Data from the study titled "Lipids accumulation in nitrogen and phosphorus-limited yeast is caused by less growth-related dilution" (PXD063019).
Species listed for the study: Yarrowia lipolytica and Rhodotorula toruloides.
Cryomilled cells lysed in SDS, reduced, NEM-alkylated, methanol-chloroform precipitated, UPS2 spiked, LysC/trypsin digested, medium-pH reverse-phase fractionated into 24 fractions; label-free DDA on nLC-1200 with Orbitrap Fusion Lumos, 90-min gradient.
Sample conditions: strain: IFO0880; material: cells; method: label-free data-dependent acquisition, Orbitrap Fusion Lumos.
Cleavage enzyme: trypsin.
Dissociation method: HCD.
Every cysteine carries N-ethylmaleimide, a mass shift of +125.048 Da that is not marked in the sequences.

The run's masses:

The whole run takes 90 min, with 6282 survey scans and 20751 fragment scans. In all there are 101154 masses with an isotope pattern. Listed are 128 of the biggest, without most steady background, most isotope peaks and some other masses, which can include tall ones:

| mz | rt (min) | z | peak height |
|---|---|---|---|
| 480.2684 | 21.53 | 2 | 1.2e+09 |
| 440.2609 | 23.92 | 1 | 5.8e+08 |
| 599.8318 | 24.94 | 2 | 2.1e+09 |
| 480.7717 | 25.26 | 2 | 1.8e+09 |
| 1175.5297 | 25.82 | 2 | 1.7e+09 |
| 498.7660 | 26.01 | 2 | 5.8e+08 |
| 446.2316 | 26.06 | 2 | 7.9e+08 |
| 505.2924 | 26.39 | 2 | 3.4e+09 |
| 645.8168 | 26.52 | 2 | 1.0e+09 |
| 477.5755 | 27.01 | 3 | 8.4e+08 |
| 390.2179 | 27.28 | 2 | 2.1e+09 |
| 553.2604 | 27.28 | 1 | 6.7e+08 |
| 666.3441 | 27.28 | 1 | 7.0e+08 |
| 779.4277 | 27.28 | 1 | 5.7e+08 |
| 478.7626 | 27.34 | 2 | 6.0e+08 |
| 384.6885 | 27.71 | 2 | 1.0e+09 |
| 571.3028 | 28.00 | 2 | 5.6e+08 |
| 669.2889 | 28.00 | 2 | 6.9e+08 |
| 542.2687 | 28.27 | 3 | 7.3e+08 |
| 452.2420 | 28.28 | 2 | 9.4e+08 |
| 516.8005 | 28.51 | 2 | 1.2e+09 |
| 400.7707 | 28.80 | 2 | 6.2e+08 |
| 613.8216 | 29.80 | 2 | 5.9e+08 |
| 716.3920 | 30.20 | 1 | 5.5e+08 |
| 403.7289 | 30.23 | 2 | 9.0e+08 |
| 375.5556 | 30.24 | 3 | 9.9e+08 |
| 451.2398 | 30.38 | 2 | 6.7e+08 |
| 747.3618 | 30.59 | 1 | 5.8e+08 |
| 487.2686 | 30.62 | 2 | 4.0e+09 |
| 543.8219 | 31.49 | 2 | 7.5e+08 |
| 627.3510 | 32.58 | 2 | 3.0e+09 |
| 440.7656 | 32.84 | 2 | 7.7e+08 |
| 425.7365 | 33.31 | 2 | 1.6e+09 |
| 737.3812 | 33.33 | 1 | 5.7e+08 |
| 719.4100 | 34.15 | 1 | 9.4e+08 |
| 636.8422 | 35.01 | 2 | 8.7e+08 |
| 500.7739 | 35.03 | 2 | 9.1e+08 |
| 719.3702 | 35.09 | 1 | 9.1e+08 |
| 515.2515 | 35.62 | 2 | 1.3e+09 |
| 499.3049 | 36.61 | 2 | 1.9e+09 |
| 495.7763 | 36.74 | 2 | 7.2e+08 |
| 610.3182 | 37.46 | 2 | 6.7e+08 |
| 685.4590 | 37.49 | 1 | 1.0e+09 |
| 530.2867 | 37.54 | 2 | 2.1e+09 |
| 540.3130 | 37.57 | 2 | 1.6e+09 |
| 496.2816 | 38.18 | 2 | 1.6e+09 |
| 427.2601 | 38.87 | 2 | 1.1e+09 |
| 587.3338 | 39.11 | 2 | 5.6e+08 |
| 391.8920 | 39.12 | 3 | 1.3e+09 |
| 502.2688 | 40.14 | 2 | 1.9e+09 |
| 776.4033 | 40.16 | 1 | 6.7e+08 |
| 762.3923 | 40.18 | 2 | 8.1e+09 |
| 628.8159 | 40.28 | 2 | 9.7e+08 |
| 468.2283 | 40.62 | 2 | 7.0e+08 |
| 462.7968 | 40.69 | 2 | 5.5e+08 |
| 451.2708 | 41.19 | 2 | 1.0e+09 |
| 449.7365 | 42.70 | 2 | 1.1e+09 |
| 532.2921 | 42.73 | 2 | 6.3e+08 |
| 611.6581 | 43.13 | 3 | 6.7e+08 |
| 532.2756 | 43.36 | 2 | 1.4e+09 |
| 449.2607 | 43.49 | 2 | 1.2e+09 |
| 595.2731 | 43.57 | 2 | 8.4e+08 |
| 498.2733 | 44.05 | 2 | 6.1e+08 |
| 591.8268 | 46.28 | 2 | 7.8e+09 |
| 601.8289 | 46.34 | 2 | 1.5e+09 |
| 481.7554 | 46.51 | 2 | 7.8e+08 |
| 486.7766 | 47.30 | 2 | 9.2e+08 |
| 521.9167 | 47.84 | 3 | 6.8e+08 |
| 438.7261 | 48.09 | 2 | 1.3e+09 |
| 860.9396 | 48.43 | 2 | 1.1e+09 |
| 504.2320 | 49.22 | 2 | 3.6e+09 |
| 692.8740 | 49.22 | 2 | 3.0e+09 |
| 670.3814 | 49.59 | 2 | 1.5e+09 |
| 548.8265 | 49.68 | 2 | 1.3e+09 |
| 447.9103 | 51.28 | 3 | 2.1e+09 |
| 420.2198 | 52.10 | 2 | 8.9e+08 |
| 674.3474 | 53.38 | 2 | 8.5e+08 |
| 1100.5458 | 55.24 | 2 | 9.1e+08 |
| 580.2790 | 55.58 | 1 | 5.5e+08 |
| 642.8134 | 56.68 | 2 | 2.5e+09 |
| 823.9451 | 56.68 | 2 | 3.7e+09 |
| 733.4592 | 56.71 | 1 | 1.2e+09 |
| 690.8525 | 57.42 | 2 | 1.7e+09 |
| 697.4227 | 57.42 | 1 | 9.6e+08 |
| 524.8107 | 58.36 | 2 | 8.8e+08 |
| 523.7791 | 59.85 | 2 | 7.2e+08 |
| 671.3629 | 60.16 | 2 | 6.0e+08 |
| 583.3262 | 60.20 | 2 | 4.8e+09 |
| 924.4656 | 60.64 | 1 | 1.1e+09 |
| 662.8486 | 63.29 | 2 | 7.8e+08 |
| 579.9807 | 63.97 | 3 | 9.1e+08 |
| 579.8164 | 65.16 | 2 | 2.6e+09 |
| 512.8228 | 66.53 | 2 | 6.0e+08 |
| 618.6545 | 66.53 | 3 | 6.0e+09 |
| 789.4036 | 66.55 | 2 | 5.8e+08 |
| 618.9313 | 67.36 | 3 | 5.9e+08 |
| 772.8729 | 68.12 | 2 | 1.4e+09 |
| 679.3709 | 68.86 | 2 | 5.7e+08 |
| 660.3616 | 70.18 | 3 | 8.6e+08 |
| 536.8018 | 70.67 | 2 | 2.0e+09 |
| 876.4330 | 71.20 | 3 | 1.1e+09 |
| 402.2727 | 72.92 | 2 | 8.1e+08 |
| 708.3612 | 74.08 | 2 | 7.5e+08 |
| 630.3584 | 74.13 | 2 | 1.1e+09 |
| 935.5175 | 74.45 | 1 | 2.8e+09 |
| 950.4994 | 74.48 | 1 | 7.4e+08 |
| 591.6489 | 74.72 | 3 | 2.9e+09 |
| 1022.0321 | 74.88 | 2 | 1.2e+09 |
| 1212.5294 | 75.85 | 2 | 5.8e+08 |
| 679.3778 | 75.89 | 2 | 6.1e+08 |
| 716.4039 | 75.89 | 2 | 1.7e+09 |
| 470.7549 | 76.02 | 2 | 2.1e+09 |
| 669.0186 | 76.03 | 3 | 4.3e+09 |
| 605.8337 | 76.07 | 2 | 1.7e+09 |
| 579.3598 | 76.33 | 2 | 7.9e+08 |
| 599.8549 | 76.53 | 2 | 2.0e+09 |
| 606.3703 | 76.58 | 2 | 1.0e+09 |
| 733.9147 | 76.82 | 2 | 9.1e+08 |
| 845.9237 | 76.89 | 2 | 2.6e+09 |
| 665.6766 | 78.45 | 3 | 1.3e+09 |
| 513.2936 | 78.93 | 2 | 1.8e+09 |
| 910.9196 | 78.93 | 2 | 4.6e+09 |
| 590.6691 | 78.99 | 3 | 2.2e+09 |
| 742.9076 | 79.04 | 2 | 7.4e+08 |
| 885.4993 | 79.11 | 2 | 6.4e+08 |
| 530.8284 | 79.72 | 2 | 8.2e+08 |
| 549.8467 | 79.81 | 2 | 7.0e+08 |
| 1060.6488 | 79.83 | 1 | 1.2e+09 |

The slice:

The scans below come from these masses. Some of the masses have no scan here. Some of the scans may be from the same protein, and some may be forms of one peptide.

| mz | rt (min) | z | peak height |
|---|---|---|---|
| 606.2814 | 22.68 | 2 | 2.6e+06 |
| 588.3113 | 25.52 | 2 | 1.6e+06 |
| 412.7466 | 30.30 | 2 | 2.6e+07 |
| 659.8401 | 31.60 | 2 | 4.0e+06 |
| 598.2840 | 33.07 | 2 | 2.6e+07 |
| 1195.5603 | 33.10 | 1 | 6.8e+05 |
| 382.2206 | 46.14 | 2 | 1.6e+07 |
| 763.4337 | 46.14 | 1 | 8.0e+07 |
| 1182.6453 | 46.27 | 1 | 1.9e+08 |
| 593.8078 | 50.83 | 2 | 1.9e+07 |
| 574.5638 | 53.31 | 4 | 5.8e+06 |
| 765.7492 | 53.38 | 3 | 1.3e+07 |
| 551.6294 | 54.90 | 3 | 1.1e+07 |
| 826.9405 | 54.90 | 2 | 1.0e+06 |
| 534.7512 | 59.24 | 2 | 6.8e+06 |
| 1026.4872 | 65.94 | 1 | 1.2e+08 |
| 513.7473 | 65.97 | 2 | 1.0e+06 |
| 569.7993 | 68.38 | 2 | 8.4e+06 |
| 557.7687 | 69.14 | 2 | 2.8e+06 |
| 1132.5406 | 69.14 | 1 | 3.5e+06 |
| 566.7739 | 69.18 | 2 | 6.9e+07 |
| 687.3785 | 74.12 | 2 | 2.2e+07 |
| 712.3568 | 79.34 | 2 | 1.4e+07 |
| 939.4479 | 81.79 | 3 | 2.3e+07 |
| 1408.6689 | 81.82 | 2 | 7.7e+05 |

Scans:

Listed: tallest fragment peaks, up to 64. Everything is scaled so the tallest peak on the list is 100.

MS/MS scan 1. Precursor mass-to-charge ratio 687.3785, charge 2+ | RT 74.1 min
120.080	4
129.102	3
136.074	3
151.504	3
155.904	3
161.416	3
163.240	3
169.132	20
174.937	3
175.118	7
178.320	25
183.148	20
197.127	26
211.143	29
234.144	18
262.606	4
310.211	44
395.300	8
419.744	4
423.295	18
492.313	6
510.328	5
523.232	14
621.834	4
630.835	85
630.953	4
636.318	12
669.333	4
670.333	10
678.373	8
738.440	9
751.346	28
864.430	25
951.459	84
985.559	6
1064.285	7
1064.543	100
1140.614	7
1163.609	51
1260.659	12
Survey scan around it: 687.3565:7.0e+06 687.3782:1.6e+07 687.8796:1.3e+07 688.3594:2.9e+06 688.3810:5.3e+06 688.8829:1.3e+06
Annotation:
ion	m/z
y2 +SK	234.14
y5 +SSD	523.23
y6 +I	636.32
y7 +D	751.35
y8 +L	864.43
y9 +S	951.46
y10 +L	1064.54
y11 +V	1163.61
y12 +P	1260.66
y12^2	630.84
b2 +LP	211.14
b3 +V	310.21
b4 +L	423.30
b5 +S	510.33
b7 +LD	738.44
b11	1140.61
y1-H2O	129.10
y12-H2O^2	621.83
b5-H2O	492.31
a2	183.15
a4	395.30
precursor-H2O^2	678.37
internal PV-CO	169.13
internal PV	197.13
Ranking:
  LPVLSLDISSDSK, 99%
From: BY PROTMAP: gi|342319659|gb|EGU11606.1| WD-repeat-containing protein [Rhodotorula glutinis ATCC 204091] (FGENESH: predicted gene_6.259, A0A0K3CJV1)

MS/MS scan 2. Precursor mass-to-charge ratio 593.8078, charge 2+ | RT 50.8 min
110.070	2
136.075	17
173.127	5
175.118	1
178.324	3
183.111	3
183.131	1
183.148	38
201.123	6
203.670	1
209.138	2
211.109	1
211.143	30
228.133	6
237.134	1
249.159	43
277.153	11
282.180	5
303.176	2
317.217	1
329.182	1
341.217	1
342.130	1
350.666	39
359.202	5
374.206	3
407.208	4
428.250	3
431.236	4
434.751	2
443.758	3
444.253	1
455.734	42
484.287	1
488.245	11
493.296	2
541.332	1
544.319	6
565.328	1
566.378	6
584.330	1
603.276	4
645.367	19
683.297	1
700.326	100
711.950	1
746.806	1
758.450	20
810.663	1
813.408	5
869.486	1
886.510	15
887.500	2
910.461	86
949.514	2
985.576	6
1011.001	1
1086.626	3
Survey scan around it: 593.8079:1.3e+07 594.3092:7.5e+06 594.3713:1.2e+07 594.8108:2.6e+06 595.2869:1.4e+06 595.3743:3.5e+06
Annotation:
ion	m/z
y1 +R	175.12
y3 +PS	359.20
y4 +E	488.25
y5 +D	603.28
y6 +P	700.33
y6^2	350.67
y7 +L	813.41
y7^2	407.21
y8 +P	910.46
y8^2	455.73
b2 +YI	277.15
b3 +P	374.21
y6-NH3	683.30
a2	249.16
internal IP-CO	183.15
internal IP	211.14
internal PDE	342.13
immonium Y	136.08
Ranking:
  YIPLPDEPSR, 99%
From: RHTO0S01e14246g1_1 (RHTO0S_01e14246g, A0A061AEV6)

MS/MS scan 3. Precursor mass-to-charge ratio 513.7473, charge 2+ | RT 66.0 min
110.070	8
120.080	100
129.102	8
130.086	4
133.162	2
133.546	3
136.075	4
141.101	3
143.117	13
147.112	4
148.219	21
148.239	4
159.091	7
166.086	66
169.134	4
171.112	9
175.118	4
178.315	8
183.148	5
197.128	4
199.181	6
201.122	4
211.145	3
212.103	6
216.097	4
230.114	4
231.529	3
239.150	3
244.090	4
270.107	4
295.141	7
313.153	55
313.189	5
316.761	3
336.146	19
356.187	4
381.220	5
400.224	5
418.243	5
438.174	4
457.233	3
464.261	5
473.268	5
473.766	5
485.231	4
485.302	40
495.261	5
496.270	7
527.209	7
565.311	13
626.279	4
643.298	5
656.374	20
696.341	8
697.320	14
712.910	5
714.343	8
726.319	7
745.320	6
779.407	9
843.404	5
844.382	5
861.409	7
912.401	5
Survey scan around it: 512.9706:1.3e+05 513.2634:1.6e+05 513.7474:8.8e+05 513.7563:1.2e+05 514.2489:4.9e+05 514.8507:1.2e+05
Annotation:
ion	m/z
y1 +F	166.09
y2 +F	313.15
b2 +AV	171.11
b4 +AN	356.19
b5 +E	485.23
b7 +TG	643.30
b8 +A	714.34
b9 +F	861.41
y2-H2O	295.14
b7-NH3	626.28
b8-H2O	696.34
b8-NH3	697.32
b9-H2O	843.40
b9-NH3	844.38
a2	143.12
internal TGA-H2O	212.10
internal NE-CO	216.10
internal TGA	230.11
internal NE	244.09
immonium F	120.08
Ranking:
  AVANETGAFF, 99%
From: RHTO0S01e14246g1_1 (RHTO0S_01e14246g, A0A061AEV6)

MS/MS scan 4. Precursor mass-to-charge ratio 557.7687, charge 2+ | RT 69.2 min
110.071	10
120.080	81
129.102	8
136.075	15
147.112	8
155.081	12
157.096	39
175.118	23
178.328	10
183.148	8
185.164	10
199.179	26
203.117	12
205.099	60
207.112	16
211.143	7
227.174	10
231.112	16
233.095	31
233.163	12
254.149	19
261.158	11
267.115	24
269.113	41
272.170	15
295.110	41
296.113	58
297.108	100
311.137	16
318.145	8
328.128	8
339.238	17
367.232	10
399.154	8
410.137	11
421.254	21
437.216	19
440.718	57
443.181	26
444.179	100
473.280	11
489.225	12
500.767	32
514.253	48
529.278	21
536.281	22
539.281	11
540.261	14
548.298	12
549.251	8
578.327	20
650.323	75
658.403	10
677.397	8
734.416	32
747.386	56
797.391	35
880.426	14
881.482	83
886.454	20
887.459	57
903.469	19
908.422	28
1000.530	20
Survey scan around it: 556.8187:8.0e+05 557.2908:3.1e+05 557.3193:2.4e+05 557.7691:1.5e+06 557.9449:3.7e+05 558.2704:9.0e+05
Annotation:
ion	m/z
y1 +R	175.12
y3 +FV	421.25
y4 +D	536.28
y5 +N	650.32
y6 +F	797.39
y7 +T(-h2o)	880.43
y7^2	440.72
y8^2 +F	514.25
b3 +SFT(-h2o)	318.15
a2	207.11
precursor-NH3^2	549.25
immonium F	120.08
Ranking:
  SFT(-h2o)FNDFVR, 90%
From: BY PROTMAP: gi|342319659|gb|EGU11606.1| WD-repeat-containing protein [Rhodotorula glutinis ATCC 204091] (FGENESH: predicted gene_6.259, A0A0K3CJV1)

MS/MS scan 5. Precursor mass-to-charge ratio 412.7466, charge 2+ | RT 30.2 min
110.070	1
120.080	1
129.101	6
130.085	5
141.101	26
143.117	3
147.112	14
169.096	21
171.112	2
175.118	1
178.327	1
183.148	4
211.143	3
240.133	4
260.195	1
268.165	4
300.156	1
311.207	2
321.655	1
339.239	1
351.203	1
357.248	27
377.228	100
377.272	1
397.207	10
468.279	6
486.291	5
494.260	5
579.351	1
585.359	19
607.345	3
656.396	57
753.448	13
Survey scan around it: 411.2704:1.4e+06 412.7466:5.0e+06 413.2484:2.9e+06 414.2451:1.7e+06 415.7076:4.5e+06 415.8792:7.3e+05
Annotation:
ion	m/z
y1 +K	147.11
y2 +I	260.20
y3 +P	357.25
y4 +E	486.29
y5 +V	585.36
y6 +A	656.40
y7 +P	753.45
y7^2	377.23
b2 +AP	169.10
b3 +A	240.13
y1-H2O	129.10
y1-NH3	130.09
y3-H2O	339.24
y4-H2O	468.28
a2	141.10
internal AV-CO	143.12
internal AV	171.11
internal PI-CO	183.15
internal PI	211.14
internal PAV	268.17
internal AVE	300.16
internal PAVE	397.21
internal PAVEP	494.26
internal PAVEPI	607.35
Ranking:
  APAVEPIK, 98%
From: BY PROTMAP: gi|342319659|gb|EGU11606.1| WD-repeat-containing protein [Rhodotorula glutinis ATCC 204091] (FGENESH: predicted gene_6.259, A0A0K3CJV1)

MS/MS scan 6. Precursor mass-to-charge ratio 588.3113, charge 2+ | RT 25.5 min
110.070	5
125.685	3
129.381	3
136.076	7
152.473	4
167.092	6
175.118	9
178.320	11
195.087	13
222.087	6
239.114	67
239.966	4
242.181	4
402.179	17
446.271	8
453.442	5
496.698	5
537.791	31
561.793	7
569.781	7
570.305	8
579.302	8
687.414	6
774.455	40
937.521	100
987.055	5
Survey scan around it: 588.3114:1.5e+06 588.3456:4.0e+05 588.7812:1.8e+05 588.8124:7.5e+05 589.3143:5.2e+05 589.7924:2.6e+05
Annotation:
ion	m/z
y1 +R	175.12
y4 +VAT	446.27
y6 +QI	687.41
y7 +S	774.46
y8 +Y	937.52
y9^2 +H	537.79
b2 +TH	239.11
b3 +Y	402.18
precursor-H2O^2	579.30
immonium H	110.07
immonium Y	136.08
Ranking:
  THYSQIVATR, 99%
From: BY PROTMAP: gi|342319659|gb|EGU11606.1| WD-repeat-containing protein [Rhodotorula glutinis ATCC 204091] (FGENESH: predicted gene_6.259, A0A0K3CJV1)

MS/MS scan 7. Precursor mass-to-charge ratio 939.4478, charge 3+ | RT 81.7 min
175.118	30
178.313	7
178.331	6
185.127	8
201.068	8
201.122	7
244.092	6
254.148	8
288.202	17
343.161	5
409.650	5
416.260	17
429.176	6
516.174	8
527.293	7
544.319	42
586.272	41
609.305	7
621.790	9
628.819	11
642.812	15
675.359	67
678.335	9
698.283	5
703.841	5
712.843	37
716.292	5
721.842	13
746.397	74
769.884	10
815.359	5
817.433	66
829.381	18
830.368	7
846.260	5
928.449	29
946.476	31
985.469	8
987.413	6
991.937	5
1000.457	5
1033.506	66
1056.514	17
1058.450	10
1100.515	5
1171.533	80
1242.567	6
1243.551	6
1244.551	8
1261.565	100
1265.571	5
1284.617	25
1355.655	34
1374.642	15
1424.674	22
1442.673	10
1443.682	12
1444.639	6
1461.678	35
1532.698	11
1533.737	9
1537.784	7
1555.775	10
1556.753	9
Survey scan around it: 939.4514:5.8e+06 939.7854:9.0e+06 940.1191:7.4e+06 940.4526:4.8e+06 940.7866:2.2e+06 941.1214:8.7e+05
Annotation:
ion	m/z
y1 +R	175.12
y2 +I	288.20
y3 +Q	416.26
y4 +Q	544.32
y5 +M	675.36
y6 +A	746.40
y7 +A	817.43
y8 +E	946.48
y9 +S	1033.51
y10 +C	1261.57
y11 +L	1374.64
y12 +S	1461.68
b2 +IA	185.13
b8	829.38
b9 +V	928.45
b10 +G	985.47
b11 +A	1056.51
b12 +D	1171.53
b12^2	586.27
b13 +I	1284.62
b13^2	642.81
b14 +A	1355.66
b14^2	678.34
b15 +S	1442.67
b15^2	721.84
b16 +L	1555.78
b19^2 +CSE	1000.46
y4-NH3	527.29
y10-H2O	1243.55
y12-H2O	1443.68
y12-NH3	1444.64
b15-H2O	1424.67
b15-H2O^2	712.84
internal SL	201.12
internal GAD	244.09
internal VGAD	343.16
internal SLC	429.18
internal CSEA	516.17
y10-H2O isotope	1244.55
Ranking:
  IAADTHGYVGADIASLCSEAAMQQIR, 99%
From: RHTO0S01e14246g1_1 (RHTO0S_01e14246g, A0A061AEV6)

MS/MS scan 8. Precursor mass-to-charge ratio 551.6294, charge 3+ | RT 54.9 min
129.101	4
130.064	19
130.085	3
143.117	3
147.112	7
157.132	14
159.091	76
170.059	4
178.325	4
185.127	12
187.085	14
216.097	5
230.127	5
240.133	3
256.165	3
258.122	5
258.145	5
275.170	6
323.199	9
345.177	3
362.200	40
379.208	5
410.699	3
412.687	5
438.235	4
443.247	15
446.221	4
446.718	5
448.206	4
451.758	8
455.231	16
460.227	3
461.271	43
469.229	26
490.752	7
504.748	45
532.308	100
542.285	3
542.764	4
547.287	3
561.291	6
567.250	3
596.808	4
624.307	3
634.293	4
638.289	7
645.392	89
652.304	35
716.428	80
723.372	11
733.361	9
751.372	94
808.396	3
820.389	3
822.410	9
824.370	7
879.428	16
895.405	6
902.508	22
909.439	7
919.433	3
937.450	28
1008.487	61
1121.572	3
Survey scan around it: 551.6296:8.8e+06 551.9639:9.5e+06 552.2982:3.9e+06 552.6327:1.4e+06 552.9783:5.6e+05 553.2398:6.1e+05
Annotation:
ion	m/z
y1 +K	147.11
y2 +Q	275.17
y3 +S	362.20
y4 +V	461.27
y5 +A	532.31
y6 +L	645.39
y6^2	323.20
y7 +A	716.43
y8 +W	902.51
y8^2	451.76
b2 +LA	185.13
b4 +GH	379.21
b7 +SGE	652.30
b8 +V	751.37
b9 +W	937.45
b9^2	469.23
b10 +A	1008.49
b10^2	504.75
b11 +L	1121.57
b11^2	561.29
b12^2 +A	596.81
y1-H2O	129.10
y1-NH3	130.09
y2-NH3	258.15
y3-NH3	345.18
y8-NH3^2	443.25
b7-H2O	634.29
b8-H2O	733.36
b9-H2O	919.43
b9-H2O^2	460.23
a2	157.13
a7	624.31
a8	723.37
internal SQ	216.10
internal WA-CO	230.13
internal ALA	256.17
internal WA	258.12
immonium W	159.09
Ranking:
  LAGHSGEVWALAVSQK, 99%
From: BY PROTMAP: gi|342319659|gb|EGU11606.1| WD-repeat-containing protein [Rhodotorula glutinis ATCC 204091] (FGENESH: predicted gene_6.259, A0A0K3CJV1)

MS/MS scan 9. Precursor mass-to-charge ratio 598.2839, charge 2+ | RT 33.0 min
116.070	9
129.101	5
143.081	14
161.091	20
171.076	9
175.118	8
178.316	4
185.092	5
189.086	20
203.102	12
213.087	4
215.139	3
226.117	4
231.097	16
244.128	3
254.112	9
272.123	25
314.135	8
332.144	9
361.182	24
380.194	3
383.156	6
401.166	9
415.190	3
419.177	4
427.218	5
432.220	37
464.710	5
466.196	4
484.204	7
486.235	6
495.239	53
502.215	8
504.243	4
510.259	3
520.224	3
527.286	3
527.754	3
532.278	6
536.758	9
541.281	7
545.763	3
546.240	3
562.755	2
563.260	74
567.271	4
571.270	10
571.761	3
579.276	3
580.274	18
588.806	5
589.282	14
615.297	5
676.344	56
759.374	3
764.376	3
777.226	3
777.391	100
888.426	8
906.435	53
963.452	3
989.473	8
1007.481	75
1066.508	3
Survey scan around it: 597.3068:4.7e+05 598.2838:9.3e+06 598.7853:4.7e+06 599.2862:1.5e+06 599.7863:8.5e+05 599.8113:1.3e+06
Annotation:
ion	m/z
y1 +R	175.12
y3 +GE	361.18
y4 +A	432.22
y5 +M	563.26
y6 +L	676.34
y7 +T	777.39
y8 +E	906.44
y9 +T	1007.48
y9^2	504.24
b2 +ST	189.09
b4 +TE	419.18
b5 +T	520.22
y4-NH3	415.19
y7-H2O	759.37
y7-H2O^2	380.19
y8-H2O	888.43
y9-H2O	989.47
y9-H2O^2	495.24
y10-H2O^2	545.76
b2-H2O	171.08
b3-H2O	272.12
b4-H2O	401.17
b5-H2O	502.22
b6-H2O	615.30
a2	161.09
precursor-H2O^2	589.28
internal TT-H2O	185.09
internal TT	203.10
internal TE-H2O	213.09
internal TL	215.14
internal TE	231.10
internal TTE-H2O	314.14
internal TTE	332.14
Ranking:
  STTETLMAGER, 99%
From: BY PROTMAP: gi|342319659|gb|EGU11606.1| WD-repeat-containing protein [Rhodotorula glutinis ATCC 204091] (FGENESH: predicted gene_6.259, A0A0K3CJV1)

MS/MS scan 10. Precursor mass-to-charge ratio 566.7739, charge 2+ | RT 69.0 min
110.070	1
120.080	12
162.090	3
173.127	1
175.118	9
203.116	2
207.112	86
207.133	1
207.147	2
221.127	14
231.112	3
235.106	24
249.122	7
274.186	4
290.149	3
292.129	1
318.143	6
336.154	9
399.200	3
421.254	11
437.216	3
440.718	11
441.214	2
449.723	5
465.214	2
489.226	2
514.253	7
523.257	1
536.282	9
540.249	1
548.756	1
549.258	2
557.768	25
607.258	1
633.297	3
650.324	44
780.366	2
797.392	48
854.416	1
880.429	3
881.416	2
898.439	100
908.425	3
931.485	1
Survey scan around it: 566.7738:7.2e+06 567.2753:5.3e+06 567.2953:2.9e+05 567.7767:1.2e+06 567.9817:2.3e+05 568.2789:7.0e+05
Against scan 4, the neutral mass is about 18.01 Da heavier. Recurring here: scan 4's y1, y3, y4, y5 and y6. Shifted by that mass, divided by the ion's charge: scan 4's b3 to 336.15, y7 to 898.44, y7^2 to 449.72, y8^2 to 523.26.
Annotation:
ion	m/z
y1 +R	175.12
y2 +V	274.19
y3 +F	421.25
y4 +D	536.28
y5 +N	650.32
y6 +F	797.39
y6^2	399.20
y7 +T	898.44
y7^2	449.72
y8^2 +F	523.26
b2 +SF	235.11
b3 +T	336.15
y5-NH3	633.30
y6-NH3	780.37
y7-H2O	880.43
y7-NH3	881.42
y7-H2O^2	440.72
y7-NH3^2	441.21
y8-H2O^2	514.25
b3-H2O	318.14
b4-H2O	465.21
a2	207.11
precursor-H2O^2	557.77
internal FT-CO	221.13
internal FT-H2O	231.11
internal FT	249.12
immonium F	120.08
Ranking:
  SFTFNDFVR, 99%
From: BY PROTMAP: gi|342319659|gb|EGU11606.1| WD-repeat-containing protein [Rhodotorula glutinis ATCC 204091] (FGENESH: predicted gene_6.259, A0A0K3CJV1)

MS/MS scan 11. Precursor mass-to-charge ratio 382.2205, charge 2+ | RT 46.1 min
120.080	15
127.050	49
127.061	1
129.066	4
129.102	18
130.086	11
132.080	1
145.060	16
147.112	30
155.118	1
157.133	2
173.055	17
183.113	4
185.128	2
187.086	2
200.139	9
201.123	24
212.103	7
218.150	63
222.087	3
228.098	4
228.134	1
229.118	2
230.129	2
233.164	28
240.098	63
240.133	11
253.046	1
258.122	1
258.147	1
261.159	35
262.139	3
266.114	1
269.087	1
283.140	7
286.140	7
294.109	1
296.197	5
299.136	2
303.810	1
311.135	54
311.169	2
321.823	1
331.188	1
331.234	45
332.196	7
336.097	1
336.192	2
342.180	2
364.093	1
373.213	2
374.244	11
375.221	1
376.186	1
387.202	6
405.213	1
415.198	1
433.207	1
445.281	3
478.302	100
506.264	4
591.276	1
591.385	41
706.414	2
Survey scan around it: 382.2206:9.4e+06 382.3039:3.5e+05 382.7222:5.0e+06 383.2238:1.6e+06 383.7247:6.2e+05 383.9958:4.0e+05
Annotation:
ion	m/z
y1 +K	147.11
y2 +A	218.15
y3 +L	331.23
y4 +F	478.30
y5 +I	591.39
y5^2	296.20
y6 +D	706.41
b2 +GD	173.06
b3 +I	286.14
b4 +F	433.21
y1-H2O	129.10
y1-NH3	130.09
y2-H2O	200.14
y2-NH3	201.12
b4-H2O	415.20
a2	145.06
a3	258.15
a4	405.21
precursor-H2O^2	373.21
internal LA-CO	157.13
internal LA	185.13
internal DI	229.12
internal IF-CO	233.16
internal IF	261.16
internal FLA	332.20
internal IFL	374.24
internal DIF	376.19
internal IFLA	445.28
immonium F	120.08
Ranking:
  GDIFLAK, 85%
  GDLFLAK, 10%
From: RHTO0S01e14246g1_1 (RHTO0S_01e14246g, A0A061AEV6)

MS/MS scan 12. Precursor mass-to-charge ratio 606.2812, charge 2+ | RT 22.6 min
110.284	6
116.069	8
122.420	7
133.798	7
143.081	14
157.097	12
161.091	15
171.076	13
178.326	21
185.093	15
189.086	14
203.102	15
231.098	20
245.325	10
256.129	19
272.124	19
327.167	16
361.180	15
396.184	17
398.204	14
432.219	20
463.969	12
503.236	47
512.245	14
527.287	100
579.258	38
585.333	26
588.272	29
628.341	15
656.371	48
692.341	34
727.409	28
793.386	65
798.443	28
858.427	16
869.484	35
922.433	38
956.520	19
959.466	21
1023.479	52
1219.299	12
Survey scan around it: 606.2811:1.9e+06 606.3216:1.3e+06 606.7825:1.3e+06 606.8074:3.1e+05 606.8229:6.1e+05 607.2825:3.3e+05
Against scan 9, the neutral mass is about 15.99 Da heavier. The peaks in common include that scan's b2, y3 and y4. Shifted by that mass: scan 9's y5 to 579.26, y6 to 692.34, y7 to 793.39, y8 to 922.43, y9 to 1023.48.
Annotation:
ion	m/z
y3 +GER	361.18
y4 +A	432.22
y5 +M(ox)	579.26
y6 +L	692.34
y7 +T	793.39
y8 +E	922.43
y9 +T	1023.48
y9^2	512.25
b2 +ST	189.09
y6-CH4SO	628.34
y8-CH4SO	858.43
y9-H2O^2	503.24
b2-H2O	171.08
b3-H2O	272.12
a2	161.09
Ranking:
  STTETLM(ox)AGER, 99%
From: BY PROTMAP: gi|342319659|gb|EGU11606.1| WD-repeat-containing protein [Rhodotorula glutinis ATCC 204091] (FGENESH: predicted gene_6.259, A0A0K3CJV1)

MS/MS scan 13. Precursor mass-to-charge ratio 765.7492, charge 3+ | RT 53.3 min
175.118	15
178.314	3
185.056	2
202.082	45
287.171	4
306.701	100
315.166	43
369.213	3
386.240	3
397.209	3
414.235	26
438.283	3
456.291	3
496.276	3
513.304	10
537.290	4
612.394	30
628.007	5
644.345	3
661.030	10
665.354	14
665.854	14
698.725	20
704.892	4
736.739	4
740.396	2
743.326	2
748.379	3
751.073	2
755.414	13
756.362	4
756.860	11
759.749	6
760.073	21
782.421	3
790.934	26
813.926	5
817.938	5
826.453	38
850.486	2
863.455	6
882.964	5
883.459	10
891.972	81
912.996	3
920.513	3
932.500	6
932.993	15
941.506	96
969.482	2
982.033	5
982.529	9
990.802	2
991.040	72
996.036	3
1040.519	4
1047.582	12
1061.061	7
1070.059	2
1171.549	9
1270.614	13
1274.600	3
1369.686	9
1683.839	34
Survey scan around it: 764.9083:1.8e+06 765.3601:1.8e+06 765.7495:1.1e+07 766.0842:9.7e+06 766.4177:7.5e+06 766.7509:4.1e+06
Annotation:
ion	m/z
y1 +R	175.12
y5	612.39
y5^2	306.70
y12^2	704.89
y13^2 +T	755.41
y14^2 +A	790.93
y15^2 +A	826.45
y16^2 +M	891.97
y17^2 +V	941.51
y18^2 +V	991.04
y18^3	661.03
y19^2 +I	1047.58
y19^3	698.73
y20^3 +N	736.74
b2 +SN	202.08
b3 +I	315.17
b4 +V	414.24
b5 +V	513.30
b6 +M	644.35
b16	1683.84
b20^2	1061.06
y14-NH3^2	782.42
y15-NH3^2	817.94
y16-H2O^2	882.96
y16-NH3^2	883.46
y17-H2O^2	932.50
y17-NH3^2	932.99
y18-H2O^2	982.03
y18-NH3^2	982.53
b2-NH3	185.06
b4-NH3	397.21
b5-NH3	496.28
a3	287.17
a4	386.24
precursor-H2O^3	759.75
precursor-NH3^3	760.07
internal PALR	438.28
Ranking:
  SNIVVMAATNRPNSIDPALRR, 99%
From: RHTO0S01e14246g1_1 (RHTO0S_01e14246g, A0A061AEV6)

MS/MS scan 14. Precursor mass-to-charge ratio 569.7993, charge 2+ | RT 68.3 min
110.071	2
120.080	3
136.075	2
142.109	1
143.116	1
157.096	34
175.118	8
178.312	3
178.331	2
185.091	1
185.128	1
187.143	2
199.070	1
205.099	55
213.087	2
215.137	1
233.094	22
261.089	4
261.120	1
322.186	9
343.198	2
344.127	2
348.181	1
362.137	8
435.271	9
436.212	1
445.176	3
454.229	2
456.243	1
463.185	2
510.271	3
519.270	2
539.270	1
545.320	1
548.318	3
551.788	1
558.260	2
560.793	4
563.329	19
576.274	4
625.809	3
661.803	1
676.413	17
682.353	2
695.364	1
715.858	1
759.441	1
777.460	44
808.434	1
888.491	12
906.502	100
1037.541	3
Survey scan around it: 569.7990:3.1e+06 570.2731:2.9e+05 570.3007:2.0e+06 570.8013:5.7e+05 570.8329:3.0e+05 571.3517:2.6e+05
Annotation:
ion	m/z
y1 +R	175.12
y2 +F	322.19
y3 +L	435.27
y4 +Q	563.33
y5 +L	676.41
y6 +T	777.46
y7 +E	906.50
y8 +M	1037.54
y8^2	519.27
b2 +TM	233.09
b3 +E	362.14
b4 +T	463.19
b5 +L	576.27
y4-H2O	545.32
y7-H2O	888.49
y8-H2O^2	510.27
b3-H2O	344.13
b4-H2O	445.18
b5-H2O	558.26
a2	205.10
precursor-H2O^2	560.79
internal TL-CO	187.14
internal TL	215.14
internal ME	261.09
internal TLQ	343.20
immonium F	120.08
Ranking:
  TMETLQLFR, 99%
From: RHTO0S01e14246g1_1 (RHTO0S_01e14246g, A0A061AEV6)

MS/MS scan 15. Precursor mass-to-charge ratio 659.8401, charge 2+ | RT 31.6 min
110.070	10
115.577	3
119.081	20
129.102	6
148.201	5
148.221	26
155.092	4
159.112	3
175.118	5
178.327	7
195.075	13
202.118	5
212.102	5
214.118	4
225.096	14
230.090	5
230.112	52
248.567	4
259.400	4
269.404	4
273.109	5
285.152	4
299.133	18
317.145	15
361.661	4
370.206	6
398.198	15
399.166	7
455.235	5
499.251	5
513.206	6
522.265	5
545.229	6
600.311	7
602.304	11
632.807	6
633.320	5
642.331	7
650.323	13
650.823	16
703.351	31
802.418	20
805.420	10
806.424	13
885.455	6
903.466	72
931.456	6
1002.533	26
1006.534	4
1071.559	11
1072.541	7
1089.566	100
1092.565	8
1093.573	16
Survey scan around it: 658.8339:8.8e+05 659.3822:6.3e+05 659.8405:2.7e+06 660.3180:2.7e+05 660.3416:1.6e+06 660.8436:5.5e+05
Annotation:
ion	m/z
y4	455.24
y5 +F	602.30
y6 +T	703.35
y7 +V	802.42
y8 +T	903.47
y9 +V	1002.53
y10 +S	1089.57
b2 +TQ	230.11
b3 +S	317.15
y1-H2O	129.10
y8-H2O	885.46
y10-H2O	1071.56
y10-NH3	1072.54
y11-H2O^2	600.31
b2-H2O	212.10
b3-H2O	299.13
b4-H2O	398.20
b5-H2O	499.25
a2	202.12
immonium H	110.07
Ranking:
  TQSVTVTFNGHK, 99%
From: BY PROTMAP: gi|342319659|gb|EGU11606.1| WD-repeat-containing protein [Rhodotorula glutinis ATCC 204091] (FGENESH: predicted gene_6.259, A0A0K3CJV1)

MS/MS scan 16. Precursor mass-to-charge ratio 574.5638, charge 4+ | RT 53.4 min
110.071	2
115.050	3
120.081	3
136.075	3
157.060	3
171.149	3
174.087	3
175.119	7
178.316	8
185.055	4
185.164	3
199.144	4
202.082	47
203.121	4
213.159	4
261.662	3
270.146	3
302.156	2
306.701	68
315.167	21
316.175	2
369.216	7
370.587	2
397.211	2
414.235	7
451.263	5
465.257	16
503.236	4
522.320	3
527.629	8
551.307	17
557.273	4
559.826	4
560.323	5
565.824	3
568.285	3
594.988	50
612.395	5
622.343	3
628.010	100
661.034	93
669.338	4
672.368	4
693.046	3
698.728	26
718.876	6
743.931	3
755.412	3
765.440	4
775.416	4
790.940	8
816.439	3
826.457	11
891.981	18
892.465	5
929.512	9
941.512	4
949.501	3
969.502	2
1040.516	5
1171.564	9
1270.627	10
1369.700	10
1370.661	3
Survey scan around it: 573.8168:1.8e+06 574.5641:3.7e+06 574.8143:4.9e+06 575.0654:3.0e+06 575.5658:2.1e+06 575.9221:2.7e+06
Same neutral mass as scan 13, in a different charge state and at about the same time. The peaks in common include scan 13's y5^2, y13^2, y14^2, y15^2, y16^2, y17^2, y18^3 and y19^3.
Annotation:
ion	m/z
y1 +R	175.12
y5	612.40
y5^2	306.70
y13^2	755.41
y14^2 +A	790.94
y14^3	527.63
y15^2 +A	826.46
y15^3	551.31
y16^2 +M	891.98
y16^3	594.99
y17^2 +V	941.51
y17^3	628.01
y18^3 +V	661.03
y19^3 +I	698.73
b2 +SN	202.08
b3 +I	315.17
b4 +V	414.24
b2-NH3	185.06
b4-NH3	397.21
a2	174.09
internal VV-CO	171.15
internal IV-CO	185.16
internal VV	199.14
internal IV	213.16
internal VMA	302.16
Ranking:
  SNIVVMAATNRPNSIDPALRR, 90%
From: RHTO0S01e14246g1_1 (RHTO0S_01e14246g, A0A061AEV6)

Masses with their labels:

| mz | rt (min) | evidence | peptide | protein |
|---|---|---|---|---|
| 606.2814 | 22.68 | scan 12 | STTETLM(ox)AGER | BY PROTMAP: gi|342319659|gb|EGU11606.1| WD-repeat-containing protein [Rhodotorula glutinis ATCC 204091] (A0A0K3CJV1) |
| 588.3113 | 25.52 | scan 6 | THYSQIVATR | BY PROTMAP: gi|342319659|gb|EGU11606.1| WD-repeat-containing protein [Rhodotorula glutinis ATCC 204091] (A0A0K3CJV1) |
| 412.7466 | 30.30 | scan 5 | APAVEPIK | BY PROTMAP: gi|342319659|gb|EGU11606.1| WD-repeat-containing protein [Rhodotorula glutinis ATCC 204091] (A0A0K3CJV1) |
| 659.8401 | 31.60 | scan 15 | TQSVTVTFNGHK | BY PROTMAP: gi|342319659|gb|EGU11606.1| WD-repeat-containing protein [Rhodotorula glutinis ATCC 204091] (A0A0K3CJV1) |
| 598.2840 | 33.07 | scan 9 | STTETLMAGER | BY PROTMAP: gi|342319659|gb|EGU11606.1| WD-repeat-containing protein [Rhodotorula glutinis ATCC 204091] (A0A0K3CJV1) |
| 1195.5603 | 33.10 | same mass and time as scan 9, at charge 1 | STTETLMAGER | BY PROTMAP: gi|342319659|gb|EGU11606.1| WD-repeat-containing protein [Rhodotorula glutinis ATCC 204091] (A0A0K3CJV1) |
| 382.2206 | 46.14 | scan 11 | GDIFLAK | RHTO0S01e14246g1_1 (A0A061AEV6) |
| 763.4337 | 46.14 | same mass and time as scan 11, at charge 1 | GDIFLAK | RHTO0S01e14246g1_1 (A0A061AEV6) |
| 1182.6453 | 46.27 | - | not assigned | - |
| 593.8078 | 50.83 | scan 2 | YIPLPDEPSR | RHTO0S01e14246g1_1 (A0A061AEV6) |
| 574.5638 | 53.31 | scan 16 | SNIVVMAATNRPNSIDPALRR | RHTO0S01e14246g1_1 (A0A061AEV6) |
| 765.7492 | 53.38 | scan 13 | SNIVVMAATNRPNSIDPALRR | RHTO0S01e14246g1_1 (A0A061AEV6) |
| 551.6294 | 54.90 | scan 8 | LAGHSGEVWALAVSQK | BY PROTMAP: gi|342319659|gb|EGU11606.1| WD-repeat-containing protein [Rhodotorula glutinis ATCC 204091] (A0A0K3CJV1) |
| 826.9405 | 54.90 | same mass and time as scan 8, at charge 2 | LAGHSGEVWALAVSQK | BY PROTMAP: gi|342319659|gb|EGU11606.1| WD-repeat-containing protein [Rhodotorula glutinis ATCC 204091] (A0A0K3CJV1) |
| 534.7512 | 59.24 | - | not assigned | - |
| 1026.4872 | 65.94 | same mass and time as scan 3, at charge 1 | AVANETGAFF | RHTO0S01e14246g1_1 (A0A061AEV6) |
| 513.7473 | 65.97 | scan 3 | AVANETGAFF | RHTO0S01e14246g1_1 (A0A061AEV6) |
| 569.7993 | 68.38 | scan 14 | TMETLQLFR | RHTO0S01e14246g1_1 (A0A061AEV6) |
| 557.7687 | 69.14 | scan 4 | SFT(-h2o)FNDFVR | BY PROTMAP: gi|342319659|gb|EGU11606.1| WD-repeat-containing protein [Rhodotorula glutinis ATCC 204091] (A0A0K3CJV1) |
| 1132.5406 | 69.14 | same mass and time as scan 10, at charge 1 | SFTFNDFVR | BY PROTMAP: gi|342319659|gb|EGU11606.1| WD-repeat-containing protein [Rhodotorula glutinis ATCC 204091] (A0A0K3CJV1) |
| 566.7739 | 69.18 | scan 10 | SFTFNDFVR | BY PROTMAP: gi|342319659|gb|EGU11606.1| WD-repeat-containing protein [Rhodotorula glutinis ATCC 204091] (A0A0K3CJV1) |
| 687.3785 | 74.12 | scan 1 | LPVLSLDISSDSK | BY PROTMAP: gi|342319659|gb|EGU11606.1| WD-repeat-containing protein [Rhodotorula glutinis ATCC 204091] (A0A0K3CJV1) |
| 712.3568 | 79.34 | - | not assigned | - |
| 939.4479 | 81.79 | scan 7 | IAADTHGYVGADIASLCSEAAMQQIR | RHTO0S01e14246g1_1 (A0A061AEV6) |
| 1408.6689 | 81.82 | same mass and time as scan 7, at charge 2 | IAADTHGYVGADIASLCSEAAMQQIR | RHTO0S01e14246g1_1 (A0A061AEV6) |

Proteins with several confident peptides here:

- Scans 1, 4, 5, 6, 8, 9, 10, 12 and 15: 7 peptides of BY PROTMAP: gi|342319659|gb|EGU11606.1| WD-repeat-containing protein [Rhodotorula glutinis ATCC 204091] (FGENESH: predicted gene_6.259, A0A0K3CJV1). These scans cover residues 88-99, 440-447, 639-651, 718-733, 803-813, 922-931 and 1009-1017 of its 2125 residues.
- Scans 2, 3, 7, 11, 13, 14 and 16: 6 peptides of RHTO0S01e14246g1_1 (RHTO0S_01e14246g, A0A061AEV6). These scans cover residues 47-55, 151-157, 259-268, 341-361, 401-426 and 647-656 of its 823 residues.